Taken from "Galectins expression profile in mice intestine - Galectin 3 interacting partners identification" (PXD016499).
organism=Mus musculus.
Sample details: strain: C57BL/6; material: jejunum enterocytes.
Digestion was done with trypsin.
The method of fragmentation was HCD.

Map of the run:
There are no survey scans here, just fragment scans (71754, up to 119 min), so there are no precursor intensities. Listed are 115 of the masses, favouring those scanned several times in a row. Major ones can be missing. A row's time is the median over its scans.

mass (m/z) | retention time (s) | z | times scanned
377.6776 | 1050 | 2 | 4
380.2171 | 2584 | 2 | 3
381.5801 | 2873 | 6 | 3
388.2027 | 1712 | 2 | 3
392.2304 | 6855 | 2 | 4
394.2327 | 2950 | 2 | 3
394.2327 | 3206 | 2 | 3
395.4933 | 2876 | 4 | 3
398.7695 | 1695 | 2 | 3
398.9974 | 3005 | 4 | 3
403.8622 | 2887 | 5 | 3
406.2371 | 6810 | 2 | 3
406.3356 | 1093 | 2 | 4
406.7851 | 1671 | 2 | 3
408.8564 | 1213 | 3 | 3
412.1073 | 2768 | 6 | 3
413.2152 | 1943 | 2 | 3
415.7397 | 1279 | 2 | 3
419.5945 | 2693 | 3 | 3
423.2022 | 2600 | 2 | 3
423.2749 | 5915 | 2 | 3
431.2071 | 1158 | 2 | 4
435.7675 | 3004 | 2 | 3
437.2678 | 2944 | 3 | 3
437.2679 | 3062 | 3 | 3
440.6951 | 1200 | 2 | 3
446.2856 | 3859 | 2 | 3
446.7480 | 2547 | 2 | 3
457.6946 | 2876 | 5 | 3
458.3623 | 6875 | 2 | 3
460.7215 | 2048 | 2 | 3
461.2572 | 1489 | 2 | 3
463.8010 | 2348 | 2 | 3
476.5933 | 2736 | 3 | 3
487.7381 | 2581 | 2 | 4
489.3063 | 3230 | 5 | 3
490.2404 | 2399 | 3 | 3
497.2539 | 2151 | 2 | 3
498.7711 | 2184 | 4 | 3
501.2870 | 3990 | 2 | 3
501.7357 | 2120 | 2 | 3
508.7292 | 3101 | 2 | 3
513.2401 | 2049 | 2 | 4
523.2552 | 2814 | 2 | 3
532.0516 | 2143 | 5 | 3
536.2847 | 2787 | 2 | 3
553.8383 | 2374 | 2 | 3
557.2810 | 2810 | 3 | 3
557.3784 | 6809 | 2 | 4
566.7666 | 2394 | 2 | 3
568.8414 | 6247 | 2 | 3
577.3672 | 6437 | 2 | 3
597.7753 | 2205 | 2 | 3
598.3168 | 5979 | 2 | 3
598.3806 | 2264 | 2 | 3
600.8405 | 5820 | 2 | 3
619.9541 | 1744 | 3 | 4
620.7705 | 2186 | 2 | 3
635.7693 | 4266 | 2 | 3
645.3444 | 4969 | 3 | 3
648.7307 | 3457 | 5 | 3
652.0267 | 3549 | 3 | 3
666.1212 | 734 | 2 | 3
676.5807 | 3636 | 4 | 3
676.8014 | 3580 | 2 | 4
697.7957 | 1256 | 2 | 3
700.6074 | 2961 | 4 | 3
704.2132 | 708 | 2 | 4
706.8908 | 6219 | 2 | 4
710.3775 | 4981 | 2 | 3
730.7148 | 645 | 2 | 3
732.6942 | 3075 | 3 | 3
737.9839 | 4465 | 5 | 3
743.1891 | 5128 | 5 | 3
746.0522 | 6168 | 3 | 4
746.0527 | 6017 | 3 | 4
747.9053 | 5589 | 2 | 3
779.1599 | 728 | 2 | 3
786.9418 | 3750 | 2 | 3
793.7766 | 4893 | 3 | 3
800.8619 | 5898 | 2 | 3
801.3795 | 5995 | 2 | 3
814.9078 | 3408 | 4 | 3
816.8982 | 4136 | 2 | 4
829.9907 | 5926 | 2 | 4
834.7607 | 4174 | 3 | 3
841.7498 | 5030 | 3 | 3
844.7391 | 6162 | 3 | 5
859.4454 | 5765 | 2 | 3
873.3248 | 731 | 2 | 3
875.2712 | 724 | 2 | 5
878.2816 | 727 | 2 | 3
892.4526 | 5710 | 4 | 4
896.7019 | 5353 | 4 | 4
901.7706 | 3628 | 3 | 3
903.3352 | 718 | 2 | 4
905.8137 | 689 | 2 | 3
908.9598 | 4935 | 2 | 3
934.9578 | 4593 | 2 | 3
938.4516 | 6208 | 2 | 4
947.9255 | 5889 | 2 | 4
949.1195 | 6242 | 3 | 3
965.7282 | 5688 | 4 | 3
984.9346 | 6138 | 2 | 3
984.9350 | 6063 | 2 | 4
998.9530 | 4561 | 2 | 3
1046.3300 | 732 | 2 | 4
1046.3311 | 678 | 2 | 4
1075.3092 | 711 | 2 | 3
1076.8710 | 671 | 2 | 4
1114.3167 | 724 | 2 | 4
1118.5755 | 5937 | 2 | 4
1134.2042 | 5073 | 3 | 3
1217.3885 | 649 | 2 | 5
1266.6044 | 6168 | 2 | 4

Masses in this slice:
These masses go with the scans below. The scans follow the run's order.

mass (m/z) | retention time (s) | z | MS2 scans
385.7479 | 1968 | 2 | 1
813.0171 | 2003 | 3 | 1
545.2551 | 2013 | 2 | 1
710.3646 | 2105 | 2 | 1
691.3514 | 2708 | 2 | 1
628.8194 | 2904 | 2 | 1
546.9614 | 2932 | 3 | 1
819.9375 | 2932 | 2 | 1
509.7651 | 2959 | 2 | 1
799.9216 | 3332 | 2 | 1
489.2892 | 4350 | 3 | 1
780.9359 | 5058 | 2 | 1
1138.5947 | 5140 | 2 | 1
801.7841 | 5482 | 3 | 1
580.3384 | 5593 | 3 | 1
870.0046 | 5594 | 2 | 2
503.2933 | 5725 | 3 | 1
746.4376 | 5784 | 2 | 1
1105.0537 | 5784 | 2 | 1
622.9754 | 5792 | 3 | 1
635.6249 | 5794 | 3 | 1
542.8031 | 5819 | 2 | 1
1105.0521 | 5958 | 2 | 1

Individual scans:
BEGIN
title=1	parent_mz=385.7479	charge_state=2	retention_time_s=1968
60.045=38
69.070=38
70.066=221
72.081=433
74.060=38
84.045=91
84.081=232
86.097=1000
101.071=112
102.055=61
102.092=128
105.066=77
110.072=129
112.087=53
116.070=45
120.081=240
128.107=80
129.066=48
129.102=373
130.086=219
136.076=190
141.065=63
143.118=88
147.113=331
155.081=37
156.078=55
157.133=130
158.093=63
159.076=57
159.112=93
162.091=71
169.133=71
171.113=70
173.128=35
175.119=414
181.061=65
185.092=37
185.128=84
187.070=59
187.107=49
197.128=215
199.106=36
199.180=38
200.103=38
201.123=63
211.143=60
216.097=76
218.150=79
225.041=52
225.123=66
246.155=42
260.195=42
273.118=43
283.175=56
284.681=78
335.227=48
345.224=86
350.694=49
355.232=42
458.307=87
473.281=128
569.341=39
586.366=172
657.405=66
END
Interpreted peaks: immonium V (72.081); immonium Q-NH3 (84.045); immonium L/I (86.097); immonium Q (101.071); immonium R-NH3 (112.087); a2 (157.133); y1-NH3 (158.093); y1 (175.119); b2 (185.128); y2 (246.155); y3 (345.224); y4 (458.307); y5-NH3 (569.341); y5 (586.366); y6 (657.405)
Leading candidate: IAQLVAR
Match confidence: confident, 99%

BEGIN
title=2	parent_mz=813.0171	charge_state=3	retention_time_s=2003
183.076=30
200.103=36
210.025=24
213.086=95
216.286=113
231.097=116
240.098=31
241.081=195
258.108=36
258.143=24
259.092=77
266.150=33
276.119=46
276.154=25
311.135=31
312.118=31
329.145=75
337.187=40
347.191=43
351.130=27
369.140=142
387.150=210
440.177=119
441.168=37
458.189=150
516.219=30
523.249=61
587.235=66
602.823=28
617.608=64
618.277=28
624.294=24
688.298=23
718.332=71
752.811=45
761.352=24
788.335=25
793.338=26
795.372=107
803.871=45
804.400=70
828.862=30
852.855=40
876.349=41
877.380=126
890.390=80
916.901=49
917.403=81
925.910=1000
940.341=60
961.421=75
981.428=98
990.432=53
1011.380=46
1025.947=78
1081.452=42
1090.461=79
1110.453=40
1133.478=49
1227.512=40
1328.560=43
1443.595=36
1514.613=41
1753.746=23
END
Interpreted peaks: internal-QA (200.103); a2 (231.097); internal-EQ-H2O (240.098); b2-H2O (241.081); internal-EQ (258.108); y2-H2O (258.143); b2 (259.092); internal-PPA (266.150); y2 (276.154); internal-EQA-H2O (311.135); internal-EQA (329.145); internal-PPAA (337.187); y3 (347.191); b3-H2O (369.140); b3 (387.150); b4-H2O (440.177); b4-NH3 (441.168); b4 (458.189); internal-PPAAAD (523.249); b5 (587.235); y6 (718.332); y15^2+ (793.338); y16^2+ (828.862); y17^2+ (877.380); y8 (890.390); y18-H2O^2+ (916.901); y18-NH3^2+ (917.403); y18^2+ (925.910); y9 (961.421); y19^2+ (990.432); y20^2+ (1025.947); b21^2+ (1081.452); y10 (1090.461); y11 (1227.512); y12 (1328.560); y13 (1443.595); y14 (1514.613); y17 (1753.746)
Leading candidate: [Acetyl]-SEQAEPPAAADTHEAGDQNEAEK
Match confidence: fairly confident, 85%
Could also be: something else (doubtful, 15%)

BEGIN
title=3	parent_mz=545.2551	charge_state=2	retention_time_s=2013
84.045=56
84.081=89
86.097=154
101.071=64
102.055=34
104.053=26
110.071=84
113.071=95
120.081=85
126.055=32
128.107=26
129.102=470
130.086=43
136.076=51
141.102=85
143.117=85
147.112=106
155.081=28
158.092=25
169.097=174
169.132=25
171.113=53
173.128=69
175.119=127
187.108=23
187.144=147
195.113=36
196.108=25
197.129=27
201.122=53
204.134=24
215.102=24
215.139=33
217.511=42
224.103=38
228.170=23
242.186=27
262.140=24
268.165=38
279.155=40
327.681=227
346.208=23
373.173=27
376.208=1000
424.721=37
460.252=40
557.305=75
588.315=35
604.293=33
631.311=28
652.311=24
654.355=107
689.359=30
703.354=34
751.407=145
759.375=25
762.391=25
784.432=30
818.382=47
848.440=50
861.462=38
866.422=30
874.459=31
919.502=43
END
Interpreted peaks: immonium E-H2O (84.045); immonium K-NH3 (84.081); immonium E (102.055); y1-H2O (129.102); y1-NH3 (130.086); y1 (147.112); y2 (262.140); y3-H2O (373.173); y5 (604.293); y6 (703.354); y7 (818.382)
Leading candidate: GDVDVNVEDK
Match confidence: fairly confident, 90%

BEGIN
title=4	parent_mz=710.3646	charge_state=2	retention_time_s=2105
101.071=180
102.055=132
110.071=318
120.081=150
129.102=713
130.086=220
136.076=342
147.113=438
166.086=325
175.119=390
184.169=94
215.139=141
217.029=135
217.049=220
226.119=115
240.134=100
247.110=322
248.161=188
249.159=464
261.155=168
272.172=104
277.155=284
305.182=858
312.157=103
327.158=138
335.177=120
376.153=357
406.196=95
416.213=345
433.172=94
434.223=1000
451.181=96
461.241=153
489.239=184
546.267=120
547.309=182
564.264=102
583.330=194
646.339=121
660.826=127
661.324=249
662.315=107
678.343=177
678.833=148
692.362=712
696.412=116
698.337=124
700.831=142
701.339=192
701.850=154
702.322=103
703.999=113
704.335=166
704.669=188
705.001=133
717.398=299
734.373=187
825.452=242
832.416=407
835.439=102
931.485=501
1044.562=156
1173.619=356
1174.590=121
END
Interpreted peaks: immonium E (102.055); y1 (175.119); b2 (247.110); b3-CH4SO (312.157); b3 (376.153); a4 (461.241); b4 (489.239); y11^2+ (660.826); p-NH3^2+ (701.850); y6 (717.398); y7 (832.416); y8 (931.485); y9 (1044.562); y10 (1173.619)
Leading candidate: VM[Oxidation]EIVDADEKVR
Match confidence: confident, 99%

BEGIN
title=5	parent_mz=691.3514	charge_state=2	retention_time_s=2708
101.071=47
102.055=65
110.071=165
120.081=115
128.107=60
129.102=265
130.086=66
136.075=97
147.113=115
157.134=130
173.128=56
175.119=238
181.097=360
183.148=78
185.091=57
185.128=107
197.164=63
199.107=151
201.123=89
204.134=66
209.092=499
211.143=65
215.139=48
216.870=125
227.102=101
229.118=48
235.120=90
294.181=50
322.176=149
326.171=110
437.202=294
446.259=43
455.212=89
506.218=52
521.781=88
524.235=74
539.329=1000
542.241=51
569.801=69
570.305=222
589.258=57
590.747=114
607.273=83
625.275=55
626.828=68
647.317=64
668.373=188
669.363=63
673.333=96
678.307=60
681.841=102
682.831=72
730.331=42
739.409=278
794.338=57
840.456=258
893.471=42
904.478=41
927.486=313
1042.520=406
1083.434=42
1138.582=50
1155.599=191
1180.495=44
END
Interpreted peaks: a1 (102.055); y1 (175.119); internal-PL-CO (183.148); a2 (199.107); internal-LD-CO (201.123); b2-H2O (209.092); internal-PL (211.143); b2 (227.102); internal-LD (229.118); b3-H2O (322.176); internal-PLD (326.171); b4-H2O (437.202); b4 (455.212); b5-H2O (524.235); y5 (539.329); b5 (542.241); y12^2+ (626.828); y6 (668.373); p-NH3^2+ (682.831); y7 (739.409); y8 (840.456); y9 (927.486); y10 (1042.520); y11 (1155.599)
Leading candidate: [Acetyl]-SPLDSTAEPPAVR
Match confidence: fairly confident, 85%
Could also be: something else (doubtful, 15%)

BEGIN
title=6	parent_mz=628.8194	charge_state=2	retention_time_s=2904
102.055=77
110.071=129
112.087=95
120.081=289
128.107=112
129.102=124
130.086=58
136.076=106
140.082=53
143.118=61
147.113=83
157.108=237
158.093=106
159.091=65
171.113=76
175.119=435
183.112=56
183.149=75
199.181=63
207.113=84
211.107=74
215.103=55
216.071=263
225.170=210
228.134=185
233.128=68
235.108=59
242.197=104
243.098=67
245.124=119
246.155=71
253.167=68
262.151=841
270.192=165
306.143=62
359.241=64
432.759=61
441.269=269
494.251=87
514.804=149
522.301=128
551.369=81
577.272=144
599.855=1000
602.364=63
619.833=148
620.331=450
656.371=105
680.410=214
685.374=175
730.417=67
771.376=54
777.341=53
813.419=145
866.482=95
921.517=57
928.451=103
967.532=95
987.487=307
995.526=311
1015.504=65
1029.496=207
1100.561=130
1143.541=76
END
Interpreted peaks: immonium R-NH3 (112.087); immonium Y (136.076); y1-H2O (157.108); y1-NH3 (158.093); y1 (175.119); b2-NH3 (211.107); b2 (228.134); y2 (246.155); y3 (359.241); y4 (522.301); y5 (685.374); y6 (813.419); y7 (928.451); y8 (1029.496); y9 (1143.541)
Leading candidate: INTDQYYLAR
Match confidence: confident, 99%

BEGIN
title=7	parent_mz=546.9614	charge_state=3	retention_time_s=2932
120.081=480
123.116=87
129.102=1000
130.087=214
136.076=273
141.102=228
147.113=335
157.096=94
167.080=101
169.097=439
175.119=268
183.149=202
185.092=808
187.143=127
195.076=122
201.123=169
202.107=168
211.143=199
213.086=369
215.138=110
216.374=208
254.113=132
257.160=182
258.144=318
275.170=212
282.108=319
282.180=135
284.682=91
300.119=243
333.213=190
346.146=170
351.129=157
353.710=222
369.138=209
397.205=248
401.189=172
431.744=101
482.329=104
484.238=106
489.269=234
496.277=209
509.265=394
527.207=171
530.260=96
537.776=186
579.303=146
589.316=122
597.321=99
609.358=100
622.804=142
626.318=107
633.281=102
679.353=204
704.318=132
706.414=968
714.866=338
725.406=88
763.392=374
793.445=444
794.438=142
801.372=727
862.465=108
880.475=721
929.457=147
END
Interpreted peaks: y1-H2O (129.102); y1-NH3 (130.087); y1 (147.113); a2 (183.149); b2 (211.143); y2-H2O (257.160); y2-NH3 (258.144); y2 (275.170); b3 (282.180); internal-PALD (397.205); y7^2+ (401.189); internal-PALDS (484.238); y14^3+ (509.265); internal-PANED (527.207); b6 (597.321); y11^2+ (622.804); y5 (633.281); y12^2+ (679.353); y6 (704.318); y13^2+ (714.866); y14^2+ (763.392); y7 (801.372); y8 (929.457)
Leading candidate: IPALDSLKPANEDQK
Match confidence: confident, 99%

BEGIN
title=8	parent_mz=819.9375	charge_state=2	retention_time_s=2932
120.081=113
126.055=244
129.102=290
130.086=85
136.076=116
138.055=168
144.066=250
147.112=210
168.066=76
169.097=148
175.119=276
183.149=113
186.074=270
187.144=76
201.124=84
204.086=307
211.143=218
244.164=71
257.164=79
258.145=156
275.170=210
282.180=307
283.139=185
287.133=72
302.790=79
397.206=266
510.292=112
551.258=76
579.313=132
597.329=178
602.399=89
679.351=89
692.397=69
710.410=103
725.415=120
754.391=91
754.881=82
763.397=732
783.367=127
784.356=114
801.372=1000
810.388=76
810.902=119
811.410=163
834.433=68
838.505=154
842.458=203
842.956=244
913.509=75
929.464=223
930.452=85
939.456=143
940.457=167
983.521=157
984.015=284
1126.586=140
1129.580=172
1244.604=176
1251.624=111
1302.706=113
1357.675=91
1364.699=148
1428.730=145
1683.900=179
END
Same neutral mass as scan 7, in a different charge state and at about the same time. The peaks in common include that scan's b3, b6, y1, y2, y7, y8, y12^2+ and y14^2+.
Interpreted peaks: y1-H2O (129.102); y1-NH3 (130.086); y1 (147.112); internal-PA (169.097); a2 (183.149); internal-SL (201.124); b2 (211.143); y2-NH3 (258.145); y2 (275.170); b3 (282.180); internal-PAN (283.139); internal-PALD (397.206); b5 (510.292); b6-H2O (579.313); b6 (597.329); y12^2+ (679.351); b7-H2O (692.397); b7 (710.410); y14-H2O^2+ (754.391); y14-NH3^2+ (754.881); y14^2+ (763.397); y7-H2O (783.367); y7-NH3 (784.356); y7 (801.372); p-NH3^2+ (811.410); b8 (838.505); y8 (929.464); y10 (1129.580); y11 (1244.604); y12 (1357.675); b13 (1364.699); y13 (1428.730)
Leading candidate: IPALDSLKPANEDQK
Match confidence: confident, 99%

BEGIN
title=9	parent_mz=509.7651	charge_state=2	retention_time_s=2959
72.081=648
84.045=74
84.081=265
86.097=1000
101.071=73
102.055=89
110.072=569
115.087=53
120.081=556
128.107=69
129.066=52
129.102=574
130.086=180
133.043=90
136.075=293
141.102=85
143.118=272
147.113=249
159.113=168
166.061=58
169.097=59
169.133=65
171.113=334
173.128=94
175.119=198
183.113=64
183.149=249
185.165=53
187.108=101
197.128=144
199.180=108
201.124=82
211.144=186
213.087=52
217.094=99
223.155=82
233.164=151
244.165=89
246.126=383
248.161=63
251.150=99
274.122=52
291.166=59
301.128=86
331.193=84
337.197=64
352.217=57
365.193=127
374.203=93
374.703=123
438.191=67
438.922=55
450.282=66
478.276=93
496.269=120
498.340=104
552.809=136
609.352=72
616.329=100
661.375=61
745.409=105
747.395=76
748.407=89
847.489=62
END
Interpreted peaks: immonium E-H2O (84.045); immonium K-NH3 (84.081); immonium L/I (86.097); immonium E (102.055); y1-H2O (129.102); y1-NH3 (130.086); a1 (133.043); y1 (147.113); a2 (246.126); b2 (274.122); y7 (745.409)
Leading candidate: C[Carbamidomethyl]LGEGILEK
Match confidence: leaning, 80%
Could also be: something else (doubtful, 20%)

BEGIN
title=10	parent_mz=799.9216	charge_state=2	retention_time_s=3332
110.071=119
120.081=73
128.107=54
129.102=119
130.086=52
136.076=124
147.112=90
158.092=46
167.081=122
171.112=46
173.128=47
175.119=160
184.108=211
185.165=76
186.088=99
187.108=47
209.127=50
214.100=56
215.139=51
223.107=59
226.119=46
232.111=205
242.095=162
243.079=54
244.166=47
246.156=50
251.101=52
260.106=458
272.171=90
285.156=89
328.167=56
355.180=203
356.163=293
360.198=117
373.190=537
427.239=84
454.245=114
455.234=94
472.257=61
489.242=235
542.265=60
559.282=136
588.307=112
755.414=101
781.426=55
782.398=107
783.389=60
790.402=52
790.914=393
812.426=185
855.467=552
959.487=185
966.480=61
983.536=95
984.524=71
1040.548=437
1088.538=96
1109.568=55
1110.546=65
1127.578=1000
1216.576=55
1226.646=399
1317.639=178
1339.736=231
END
Interpreted peaks: y1-NH3 (158.092); y1 (175.119); internal-GQ (186.088); internal-VS (187.108); a2 (232.111); b2-H2O (242.095); b2-NH3 (243.079); y2 (246.156); b2 (260.106); b3-H2O (355.180); b3-NH3 (356.163); y3 (360.198); b3 (373.190); b4-H2O (454.245); b4-NH3 (455.234); b4 (472.257); y4 (489.242); b5-NH3 (542.265); y5 (588.307); y7-NH3 (781.426); p-H2O^2+ (790.914); y8 (855.467); y10 (1040.548); y11-H2O (1109.568); y11-NH3 (1110.546); y11 (1127.578); y12 (1226.646); y13 (1339.736)
Leading candidate: QMLVSGQGPLVENAR
Match confidence: confident, 99%

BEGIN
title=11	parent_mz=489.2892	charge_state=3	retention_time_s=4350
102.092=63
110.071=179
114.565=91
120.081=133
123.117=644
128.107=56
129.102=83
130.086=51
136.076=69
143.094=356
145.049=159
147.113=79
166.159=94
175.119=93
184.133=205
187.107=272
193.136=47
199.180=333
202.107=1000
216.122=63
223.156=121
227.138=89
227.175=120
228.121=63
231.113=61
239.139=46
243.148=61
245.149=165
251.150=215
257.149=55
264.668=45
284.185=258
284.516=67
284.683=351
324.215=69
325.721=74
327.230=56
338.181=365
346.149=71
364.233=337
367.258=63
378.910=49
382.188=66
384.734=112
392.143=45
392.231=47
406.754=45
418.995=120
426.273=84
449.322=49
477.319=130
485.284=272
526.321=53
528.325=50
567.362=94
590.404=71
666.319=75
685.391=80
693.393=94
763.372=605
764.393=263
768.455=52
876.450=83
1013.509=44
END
Interpreted peaks: immonium H (110.071); immonium Y (136.076); y1 (175.119); a2 (199.180); b2 (227.175); y2 (338.181); internal-LIH (364.233); y7^2+ (382.188); internal-LLIH (477.319); b5 (590.404); y6 (666.319); y7 (763.372); y8 (876.450); y9 (1013.509)
Leading candidate: LLLIHLPGGVDYR
Match confidence: confident, 99%

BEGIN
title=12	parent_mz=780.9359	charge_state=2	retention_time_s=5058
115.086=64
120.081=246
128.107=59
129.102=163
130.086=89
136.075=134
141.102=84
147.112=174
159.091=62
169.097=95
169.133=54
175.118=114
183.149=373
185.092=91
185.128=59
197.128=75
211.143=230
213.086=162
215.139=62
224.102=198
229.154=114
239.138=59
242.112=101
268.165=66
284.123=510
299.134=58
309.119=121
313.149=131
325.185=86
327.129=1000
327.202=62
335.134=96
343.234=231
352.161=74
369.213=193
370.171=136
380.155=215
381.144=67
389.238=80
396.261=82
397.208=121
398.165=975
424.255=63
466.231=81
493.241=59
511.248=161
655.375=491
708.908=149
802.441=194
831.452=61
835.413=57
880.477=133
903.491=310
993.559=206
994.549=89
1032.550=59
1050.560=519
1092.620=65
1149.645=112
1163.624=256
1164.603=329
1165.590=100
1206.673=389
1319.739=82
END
Interpreted peaks: y1-H2O (129.102); y1-NH3 (130.086); immonium Y (136.075); y1 (147.112); b3-H2O (224.102); b3 (242.112); y3 (389.238); y13^2+ (708.908); y7 (880.477); y8 (993.559); y9 (1092.620); y10 (1149.645); y11 (1206.673); y12 (1319.739)
Leading candidate: GSPLGGVITNYLLEK
Match confidence: confident, 99%

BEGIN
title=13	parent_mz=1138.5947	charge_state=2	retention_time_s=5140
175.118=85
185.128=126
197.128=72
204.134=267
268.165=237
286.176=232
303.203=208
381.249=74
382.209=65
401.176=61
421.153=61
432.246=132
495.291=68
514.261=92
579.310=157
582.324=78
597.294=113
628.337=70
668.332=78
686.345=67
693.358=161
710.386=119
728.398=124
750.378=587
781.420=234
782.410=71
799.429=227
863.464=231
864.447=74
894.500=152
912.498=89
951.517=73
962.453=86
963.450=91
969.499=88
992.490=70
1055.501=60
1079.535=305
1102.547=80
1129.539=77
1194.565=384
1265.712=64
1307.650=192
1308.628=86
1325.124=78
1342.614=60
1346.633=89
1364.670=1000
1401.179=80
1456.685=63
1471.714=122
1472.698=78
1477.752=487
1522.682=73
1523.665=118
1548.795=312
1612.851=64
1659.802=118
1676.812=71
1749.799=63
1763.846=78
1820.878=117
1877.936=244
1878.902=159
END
Interpreted peaks: b2 (185.128); y2 (204.134); b3-H2O (268.165); b3 (286.176); y3 (303.203); b4-H2O (381.249); y4 (432.246); b6-H2O (495.291); y5 (579.310); b7-H2O (582.324); y6 (693.358); b8-H2O (710.386); b8 (728.398); y7 (750.378); b9-H2O (781.420); b9-NH3 (782.410); b9 (799.429); y8 (863.464); b10-H2O (894.500); b11-H2O (951.517); y10 (1079.535); y11 (1194.565); y12 (1307.650); y13 (1364.670); y14 (1477.752); y15 (1548.795); y16-NH3 (1659.802); y18 (1820.878); y19 (1877.936)
Leading candidate: LATLGGSQALGLDSEIGNFEVGK
Match confidence: confident, 99%

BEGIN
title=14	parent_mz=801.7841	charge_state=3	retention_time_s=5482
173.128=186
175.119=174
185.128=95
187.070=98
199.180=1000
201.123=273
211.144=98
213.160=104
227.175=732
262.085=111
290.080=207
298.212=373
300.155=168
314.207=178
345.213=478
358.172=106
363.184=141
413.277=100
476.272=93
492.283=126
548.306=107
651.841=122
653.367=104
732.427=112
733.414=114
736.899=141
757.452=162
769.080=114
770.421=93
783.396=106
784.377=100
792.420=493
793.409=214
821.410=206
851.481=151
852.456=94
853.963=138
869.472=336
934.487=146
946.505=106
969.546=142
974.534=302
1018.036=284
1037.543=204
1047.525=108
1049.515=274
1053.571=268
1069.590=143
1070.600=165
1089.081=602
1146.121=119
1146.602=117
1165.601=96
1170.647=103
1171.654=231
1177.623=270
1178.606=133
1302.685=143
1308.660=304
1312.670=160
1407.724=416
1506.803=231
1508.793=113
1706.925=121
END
Interpreted peaks: internal-LS-CO (173.128); internal-LA (185.128); a2 (199.180); internal-LS (201.123); internal-LV (213.160); b2 (227.175); b3 (298.212); internal-LSL (314.207); y3 (345.213); internal-LSLV (413.277); y4 (492.283); y7 (821.410); y15^2+ (853.963); y8 (934.487); y18^2+ (974.534); y19^2+ (1018.036); y9 (1049.515); y20^2+ (1053.571); b21-H2O^2+ (1069.590); y21^2+ (1089.081); y10 (1177.623); y11 (1308.660); y12 (1407.724); y13 (1506.803); y15 (1706.925)
Leading candidate: ILAASGALSLVVMKDISQNFPTK
Match confidence: confident, 99%

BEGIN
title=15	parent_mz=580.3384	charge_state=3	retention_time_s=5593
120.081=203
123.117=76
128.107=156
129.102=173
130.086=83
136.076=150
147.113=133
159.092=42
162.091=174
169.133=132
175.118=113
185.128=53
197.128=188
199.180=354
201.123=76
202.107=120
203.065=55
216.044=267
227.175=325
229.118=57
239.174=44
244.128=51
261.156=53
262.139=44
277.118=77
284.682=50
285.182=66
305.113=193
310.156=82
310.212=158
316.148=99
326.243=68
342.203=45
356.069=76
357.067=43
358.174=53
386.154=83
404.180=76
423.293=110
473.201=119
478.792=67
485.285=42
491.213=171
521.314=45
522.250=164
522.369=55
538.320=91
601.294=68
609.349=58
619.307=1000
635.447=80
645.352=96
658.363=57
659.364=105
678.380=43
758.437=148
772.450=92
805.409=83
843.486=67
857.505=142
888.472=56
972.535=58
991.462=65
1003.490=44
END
Interpreted peaks: y1-H2O (129.102); y1-NH3 (130.086); immonium Y (136.076); y1 (147.113); a2 (199.180); b2 (227.175); y2-H2O (244.128); y2 (262.139); y5^2+ (310.156); internal-IVP (310.212); b3 (326.243); internal-LLD (342.203); internal-PPY (358.174); b4 (423.293); internal-PPYD (473.201); y4 (522.250); b5 (522.369); internal-PVLLD (538.320); y5-H2O (601.294); y5 (619.307); b6 (635.447); y7 (805.409); y9 (991.462)
Leading candidate: LIVPVLLDASVPPYDK
Match confidence: confident, 99%

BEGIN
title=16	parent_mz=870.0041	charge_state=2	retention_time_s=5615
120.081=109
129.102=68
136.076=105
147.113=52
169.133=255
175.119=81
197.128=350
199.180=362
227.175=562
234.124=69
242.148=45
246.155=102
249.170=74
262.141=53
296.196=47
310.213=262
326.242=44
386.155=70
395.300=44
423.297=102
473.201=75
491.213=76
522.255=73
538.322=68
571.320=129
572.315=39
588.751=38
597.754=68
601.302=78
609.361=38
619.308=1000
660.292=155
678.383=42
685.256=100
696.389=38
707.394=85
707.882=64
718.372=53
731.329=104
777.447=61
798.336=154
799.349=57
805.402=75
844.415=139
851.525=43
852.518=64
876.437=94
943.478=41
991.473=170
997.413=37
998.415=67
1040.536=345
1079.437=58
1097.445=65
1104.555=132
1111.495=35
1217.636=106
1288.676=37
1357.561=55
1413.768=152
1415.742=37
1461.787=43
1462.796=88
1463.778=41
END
The same neutral mass as scan 15, at another charge and at about the same time. Shared peaks include that scan's b3, b4, y1, y2, y4, y5, y7 and y9.
Interpreted peaks: y1-H2O (129.102); immonium Y (136.076); y1 (147.113); internal-VP-CO (169.133); internal-VP (197.128); a2 (199.180); b2 (227.175); y2 (262.141); internal-VPV (296.196); internal-IVP (310.213); b3 (326.242); a4 (395.300); b4 (423.297); internal-PPYD (473.201); y4 (522.255); internal-PVLLD (538.322); y5-H2O (601.302); internal-PVLLDA (609.361); y5 (619.308); y13^2+ (707.394); y6 (718.372); y7 (805.402); y8 (876.437); y9 (991.473); y10 (1104.555); y11 (1217.636); y13 (1413.768)
Leading candidate: LIVPVLLDASVPPYDK
Match confidence: confident, 99%

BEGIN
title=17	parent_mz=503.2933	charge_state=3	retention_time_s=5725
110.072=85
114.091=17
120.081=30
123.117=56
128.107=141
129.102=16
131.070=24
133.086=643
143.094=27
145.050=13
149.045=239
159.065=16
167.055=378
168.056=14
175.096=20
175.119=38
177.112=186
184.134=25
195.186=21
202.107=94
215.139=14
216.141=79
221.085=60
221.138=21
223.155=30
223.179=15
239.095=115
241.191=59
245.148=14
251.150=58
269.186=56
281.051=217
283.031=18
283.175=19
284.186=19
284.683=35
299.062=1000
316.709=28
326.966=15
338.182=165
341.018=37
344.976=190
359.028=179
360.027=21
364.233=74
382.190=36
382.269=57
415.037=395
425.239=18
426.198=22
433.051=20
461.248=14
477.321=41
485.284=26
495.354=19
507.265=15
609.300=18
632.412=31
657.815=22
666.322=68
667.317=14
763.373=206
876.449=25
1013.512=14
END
Against scan 11, this peptide measures about 42.01 Da heavier. Recurring here: scan 11's y1, y2, y6, y7, y7^2+, y8 and y9. Moved by the same mass: that scan's b2 to 269.186, b5 to 632.412.
Interpreted peaks: immonium H (110.072); a1 (128.107); y1 (175.119); a2 (241.191); b2 (269.186); b5^2+ (316.709); y2 (338.182); y7^2+ (382.190); b3 (382.269); b4 (495.354); y9^2+ (507.265); y5 (609.300); b5 (632.412); y6 (666.322); y7 (763.373); y8 (876.449); y9 (1013.512)
Leading candidate: [Acetyl]-LLLIHLPGGVDYR
Match confidence: leaning, 80%
Could also be: something else (doubtful, 20%)

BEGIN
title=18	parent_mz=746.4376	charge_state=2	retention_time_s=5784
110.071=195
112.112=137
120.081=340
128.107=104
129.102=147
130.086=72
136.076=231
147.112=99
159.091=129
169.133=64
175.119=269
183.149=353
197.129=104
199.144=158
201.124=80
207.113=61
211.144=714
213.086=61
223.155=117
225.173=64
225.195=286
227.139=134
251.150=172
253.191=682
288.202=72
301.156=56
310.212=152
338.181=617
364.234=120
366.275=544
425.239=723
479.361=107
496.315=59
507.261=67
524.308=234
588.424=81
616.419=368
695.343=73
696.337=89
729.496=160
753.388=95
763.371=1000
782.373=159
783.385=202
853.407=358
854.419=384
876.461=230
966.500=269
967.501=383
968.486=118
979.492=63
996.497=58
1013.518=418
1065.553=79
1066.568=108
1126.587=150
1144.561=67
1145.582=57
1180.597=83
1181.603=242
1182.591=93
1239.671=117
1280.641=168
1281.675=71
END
Relative to scan 11, the neutral mass is about 26.01 Da heavier. The peaks in common include scan 11's y1, y2, y7, y8 and y9. Shifted by that mass: scan 11's b2 to 253.191, b5 to 616.419.
Interpreted peaks: immonium H (110.071); a1 (112.112); immonium Y (136.076); y1 (175.119); internal-LP-CO (183.149); internal-LP (211.144); internal-IH-CO (223.155); a2 (225.195); internal-IH (251.150); b2 (253.191); y2 (338.181); internal-LIH (364.234); b3 (366.275); b4 (479.361); y9^2+ (507.261); a5 (588.424); b5 (616.419); b6 (729.496); y7 (763.371); y8 (876.461); y9-NH3 (996.497); y9 (1013.518); y10 (1126.587); y11 (1239.671)
Leading candidate: [Delta:H(2)C(2)]-LLLIHLPGGVDYR
Match confidence: fairly confident, 85%
Could also be: something else (doubtful, 15%)

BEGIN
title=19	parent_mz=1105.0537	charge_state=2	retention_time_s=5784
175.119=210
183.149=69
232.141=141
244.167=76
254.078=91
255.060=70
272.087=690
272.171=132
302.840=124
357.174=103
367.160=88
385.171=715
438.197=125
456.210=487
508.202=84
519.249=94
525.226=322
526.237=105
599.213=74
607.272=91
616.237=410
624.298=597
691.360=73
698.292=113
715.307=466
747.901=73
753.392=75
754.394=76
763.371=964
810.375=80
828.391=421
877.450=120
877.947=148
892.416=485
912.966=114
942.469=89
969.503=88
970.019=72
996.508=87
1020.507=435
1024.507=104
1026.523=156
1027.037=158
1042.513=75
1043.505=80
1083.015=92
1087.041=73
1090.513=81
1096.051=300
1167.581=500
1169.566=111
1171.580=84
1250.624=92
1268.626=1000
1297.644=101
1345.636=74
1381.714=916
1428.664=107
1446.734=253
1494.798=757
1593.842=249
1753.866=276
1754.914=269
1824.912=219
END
Interpreted peaks: y1 (175.119); y2 (232.141); b2-H2O (254.078); b2-NH3 (255.060); b2 (272.087); a3 (357.174); b3-H2O (367.160); b3 (385.171); b4-H2O (438.197); b4 (456.210); y5 (519.249); b5-NH3 (599.213); b5 (616.237); y12^2+ (691.360); b6-NH3 (698.292); b6 (715.307); y13^2+ (747.901); y7 (763.371); b7-H2O (810.375); b7 (828.391); y15^2+ (877.450); y15^2+ isotope (877.947); y8 (892.416); y16^2+ (912.966); y17^2+ (969.503); y9 (1020.507); b9-H2O (1024.507); y18^2+ (1026.523); b9 (1042.513); p-H2O^2+ (1096.051); y10 (1167.581); b10-H2O (1171.580); y11-H2O (1250.624); y11 (1268.626); y12 (1381.714); b12 (1446.734); y13 (1494.798); y14 (1593.842); y15 (1753.866); y16 (1824.912)
Leading candidate: [Acetyl]-DNIAC[Carbamidomethyl]VILTFKEPFGTEGR
Match confidence: leaning, 70%
Could also be: something else (doubtful, 30%)

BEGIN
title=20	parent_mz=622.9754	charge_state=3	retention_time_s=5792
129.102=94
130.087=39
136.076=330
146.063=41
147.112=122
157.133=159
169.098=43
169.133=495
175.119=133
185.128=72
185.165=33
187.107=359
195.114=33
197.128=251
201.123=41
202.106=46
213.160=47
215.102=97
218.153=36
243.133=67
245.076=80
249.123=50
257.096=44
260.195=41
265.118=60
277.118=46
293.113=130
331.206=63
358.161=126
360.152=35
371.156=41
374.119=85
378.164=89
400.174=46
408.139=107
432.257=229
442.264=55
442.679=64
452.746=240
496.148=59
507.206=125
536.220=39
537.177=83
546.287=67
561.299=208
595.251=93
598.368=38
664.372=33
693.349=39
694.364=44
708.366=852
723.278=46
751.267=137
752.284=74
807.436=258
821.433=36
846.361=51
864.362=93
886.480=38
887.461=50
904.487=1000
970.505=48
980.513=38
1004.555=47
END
Interpreted peaks: immonium Y (136.076); internal-VP-CO (169.133); y1 (175.119); internal-LV-CO (185.165); a2 (187.107); internal-VP (197.128); internal-TV (201.123); internal-LV (213.160); b2 (215.102); internal-EL (243.133); internal-ED (245.076); internal-FE-CO (249.123); internal-YE-CO (265.118); internal-FE (277.118); internal-YE (293.113); y3 (331.206); internal-DEL (358.161); b3-H2O (360.152); internal-EDE (374.119); b3 (378.164); internal-YED (408.139); y4 (432.257); y8^2+ (452.746); b4 (507.206); y5 (561.299); y6 (708.366); y7 (807.436); b7 (864.362); y8-H2O (886.480); y8-NH3 (887.461); y8 (904.487)
Leading candidate: DVYEDELVPVFETVGR
Match confidence: confident, 99%

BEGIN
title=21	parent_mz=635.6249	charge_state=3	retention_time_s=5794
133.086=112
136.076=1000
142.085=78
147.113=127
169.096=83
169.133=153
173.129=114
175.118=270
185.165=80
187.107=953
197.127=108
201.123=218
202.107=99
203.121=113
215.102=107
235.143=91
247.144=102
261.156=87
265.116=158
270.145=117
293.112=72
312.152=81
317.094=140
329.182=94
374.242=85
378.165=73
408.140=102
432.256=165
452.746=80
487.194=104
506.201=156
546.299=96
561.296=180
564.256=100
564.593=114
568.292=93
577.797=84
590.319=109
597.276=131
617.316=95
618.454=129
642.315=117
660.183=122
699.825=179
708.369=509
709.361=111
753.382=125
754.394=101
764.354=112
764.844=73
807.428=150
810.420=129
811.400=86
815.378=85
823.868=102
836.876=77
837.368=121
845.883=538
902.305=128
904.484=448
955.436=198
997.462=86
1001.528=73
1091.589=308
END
Compared with scan 20, the neutral mass is about 37.95 Da heavier. The peaks in common include that scan's b3, y1, y4, y5, y6, y7, y8 and y8^2+. Shifted by that mass: that scan's b7 to 902.305.
Interpreted peaks: immonium Y (136.076); internal-VP-CO (169.133); internal-TV-CO (173.129); y1 (175.118); a2 (187.107); internal-VP (197.127); internal-TV (201.123); b2 (215.102); internal-VF (247.144); internal-YE-CO (265.116); internal-YE (293.112); b3 (378.165); internal-YED (408.140); y4 (432.256); y8^2+ (452.746); y5 (561.296); y14^3+ (564.256); y14^3+ isotope (564.593); y15^3+ (597.276); y11^2+ (642.315); y12^2+ (699.825); y6 (708.369); y13^2+ (764.354); y7 (807.428); y14-H2O^2+ (836.876); y14-NH3^2+ (837.368); y14^2+ (845.883); b7 (902.305); y8 (904.484)
Leading candidate: DVYEDELVPVFETVGR plus a calcium ion in place of two protons (+37.947 Da), site not determined
Match confidence: fairly confident, 90%

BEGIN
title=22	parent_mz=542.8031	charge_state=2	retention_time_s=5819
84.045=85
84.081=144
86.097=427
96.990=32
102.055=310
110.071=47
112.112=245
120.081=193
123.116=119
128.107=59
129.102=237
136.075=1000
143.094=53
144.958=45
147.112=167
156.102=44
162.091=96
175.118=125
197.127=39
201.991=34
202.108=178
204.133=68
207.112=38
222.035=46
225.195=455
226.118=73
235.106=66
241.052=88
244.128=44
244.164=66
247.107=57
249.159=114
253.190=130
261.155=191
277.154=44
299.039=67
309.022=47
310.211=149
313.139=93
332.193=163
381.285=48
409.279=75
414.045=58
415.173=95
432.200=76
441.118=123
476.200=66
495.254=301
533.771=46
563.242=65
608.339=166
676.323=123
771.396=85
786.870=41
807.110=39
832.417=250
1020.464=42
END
Interpreted peaks: immonium L/I (86.097); a1 (112.112); y1 (175.118); a2 (225.195); b2 (253.190); b3 (310.211); a4 (381.285); b4 (409.279); y3-NH3 (415.173); y3 (432.200); y4 (563.242); y5 (676.323); y7 (832.417)
Leading candidate: [Delta:H(2)C(2)]-LLGVLMPC[Carbamidomethyl]R
Match confidence: fairly confident, 85%
Could also be: something else (doubtful, 15%)

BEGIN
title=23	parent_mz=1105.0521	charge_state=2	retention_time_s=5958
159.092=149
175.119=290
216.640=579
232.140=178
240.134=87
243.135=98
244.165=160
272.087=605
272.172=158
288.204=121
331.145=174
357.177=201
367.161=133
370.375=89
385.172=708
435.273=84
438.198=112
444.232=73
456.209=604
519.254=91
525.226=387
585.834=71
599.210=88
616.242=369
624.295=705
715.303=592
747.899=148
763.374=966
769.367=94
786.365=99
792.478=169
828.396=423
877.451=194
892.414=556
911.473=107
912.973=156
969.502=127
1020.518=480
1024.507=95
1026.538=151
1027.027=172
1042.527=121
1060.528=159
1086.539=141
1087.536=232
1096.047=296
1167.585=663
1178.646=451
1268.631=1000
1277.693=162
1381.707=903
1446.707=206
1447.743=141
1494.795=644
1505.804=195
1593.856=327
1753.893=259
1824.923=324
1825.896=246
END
Interpreted peaks: y1 (175.119); y2 (232.140); b2 (272.087); internal-AC[Carbamidomethyl]V (331.145); a3 (357.177); b3-H2O (367.161); b3 (385.172); b4-H2O (438.198); b4 (456.209); y5 (519.254); b5-NH3 (599.210); b5 (616.242); b6 (715.303); y13^2+ (747.899); y7 (763.374); b7 (828.396); y15^2+ (877.451); y8 (892.414); y16^2+ (912.973); y17^2+ (969.502); y9 (1020.518); b9-H2O (1024.507); y18^2+ (1026.538); b9 (1042.527); p-H2O^2+ (1096.047); y10 (1167.585); y11 (1268.631); y12 (1381.707); b12 (1446.707); y13 (1494.795); y14 (1593.856); y15 (1753.893); y16 (1824.923)
Leading candidate: [Acetyl]-DNIAC[Carbamidomethyl]VILTFKEPFGTEGR
Match confidence: fairly confident, 85%
Could also be: something else (doubtful, 15%)

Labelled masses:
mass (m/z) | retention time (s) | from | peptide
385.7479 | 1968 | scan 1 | IAQLVAR
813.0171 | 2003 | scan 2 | [Acetyl]-SEQAEPPAAADTHEAGDQNEAEK
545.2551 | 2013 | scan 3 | GDVDVNVEDK
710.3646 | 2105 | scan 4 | VM[Oxidation]EIVDADEKVR
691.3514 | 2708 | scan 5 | [Acetyl]-SPLDSTAEPPAVR
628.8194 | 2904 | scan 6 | INTDQYYLAR
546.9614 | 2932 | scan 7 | IPALDSLKPANEDQK
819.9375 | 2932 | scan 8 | IPALDSLKPANEDQK
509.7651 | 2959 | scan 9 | C[Carbamidomethyl]LGEGILEK (uncertain)
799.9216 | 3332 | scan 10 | QMLVSGQGPLVENAR
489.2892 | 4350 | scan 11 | LLLIHLPGGVDYR
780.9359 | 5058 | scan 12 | GSPLGGVITNYLLEK
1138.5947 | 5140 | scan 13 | LATLGGSQALGLDSEIGNFEVGK
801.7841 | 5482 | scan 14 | ILAASGALSLVVMKDISQNFPTK
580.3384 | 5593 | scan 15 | LIVPVLLDASVPPYDK
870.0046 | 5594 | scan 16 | LIVPVLLDASVPPYDK
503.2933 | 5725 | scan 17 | [Acetyl]-LLLIHLPGGVDYR (uncertain)
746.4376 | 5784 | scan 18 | [Delta:H(2)C(2)]-LLLIHLPGGVDYR
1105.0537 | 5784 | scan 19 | [Acetyl]-DNIAC[Carbamidomethyl]VILTFKEPFGTEGR (uncertain)
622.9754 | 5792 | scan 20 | DVYEDELVPVFETVGR
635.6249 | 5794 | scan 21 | DVYEDELVPVFETVGR + a calcium ion in place of two protons (+37.947 Da) (site open)
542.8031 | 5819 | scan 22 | [Delta:H(2)C(2)]-LLGVLMPC[Carbamidomethyl]R
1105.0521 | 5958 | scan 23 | [Acetyl]-DNIAC[Carbamidomethyl]VILTFKEPFGTEGR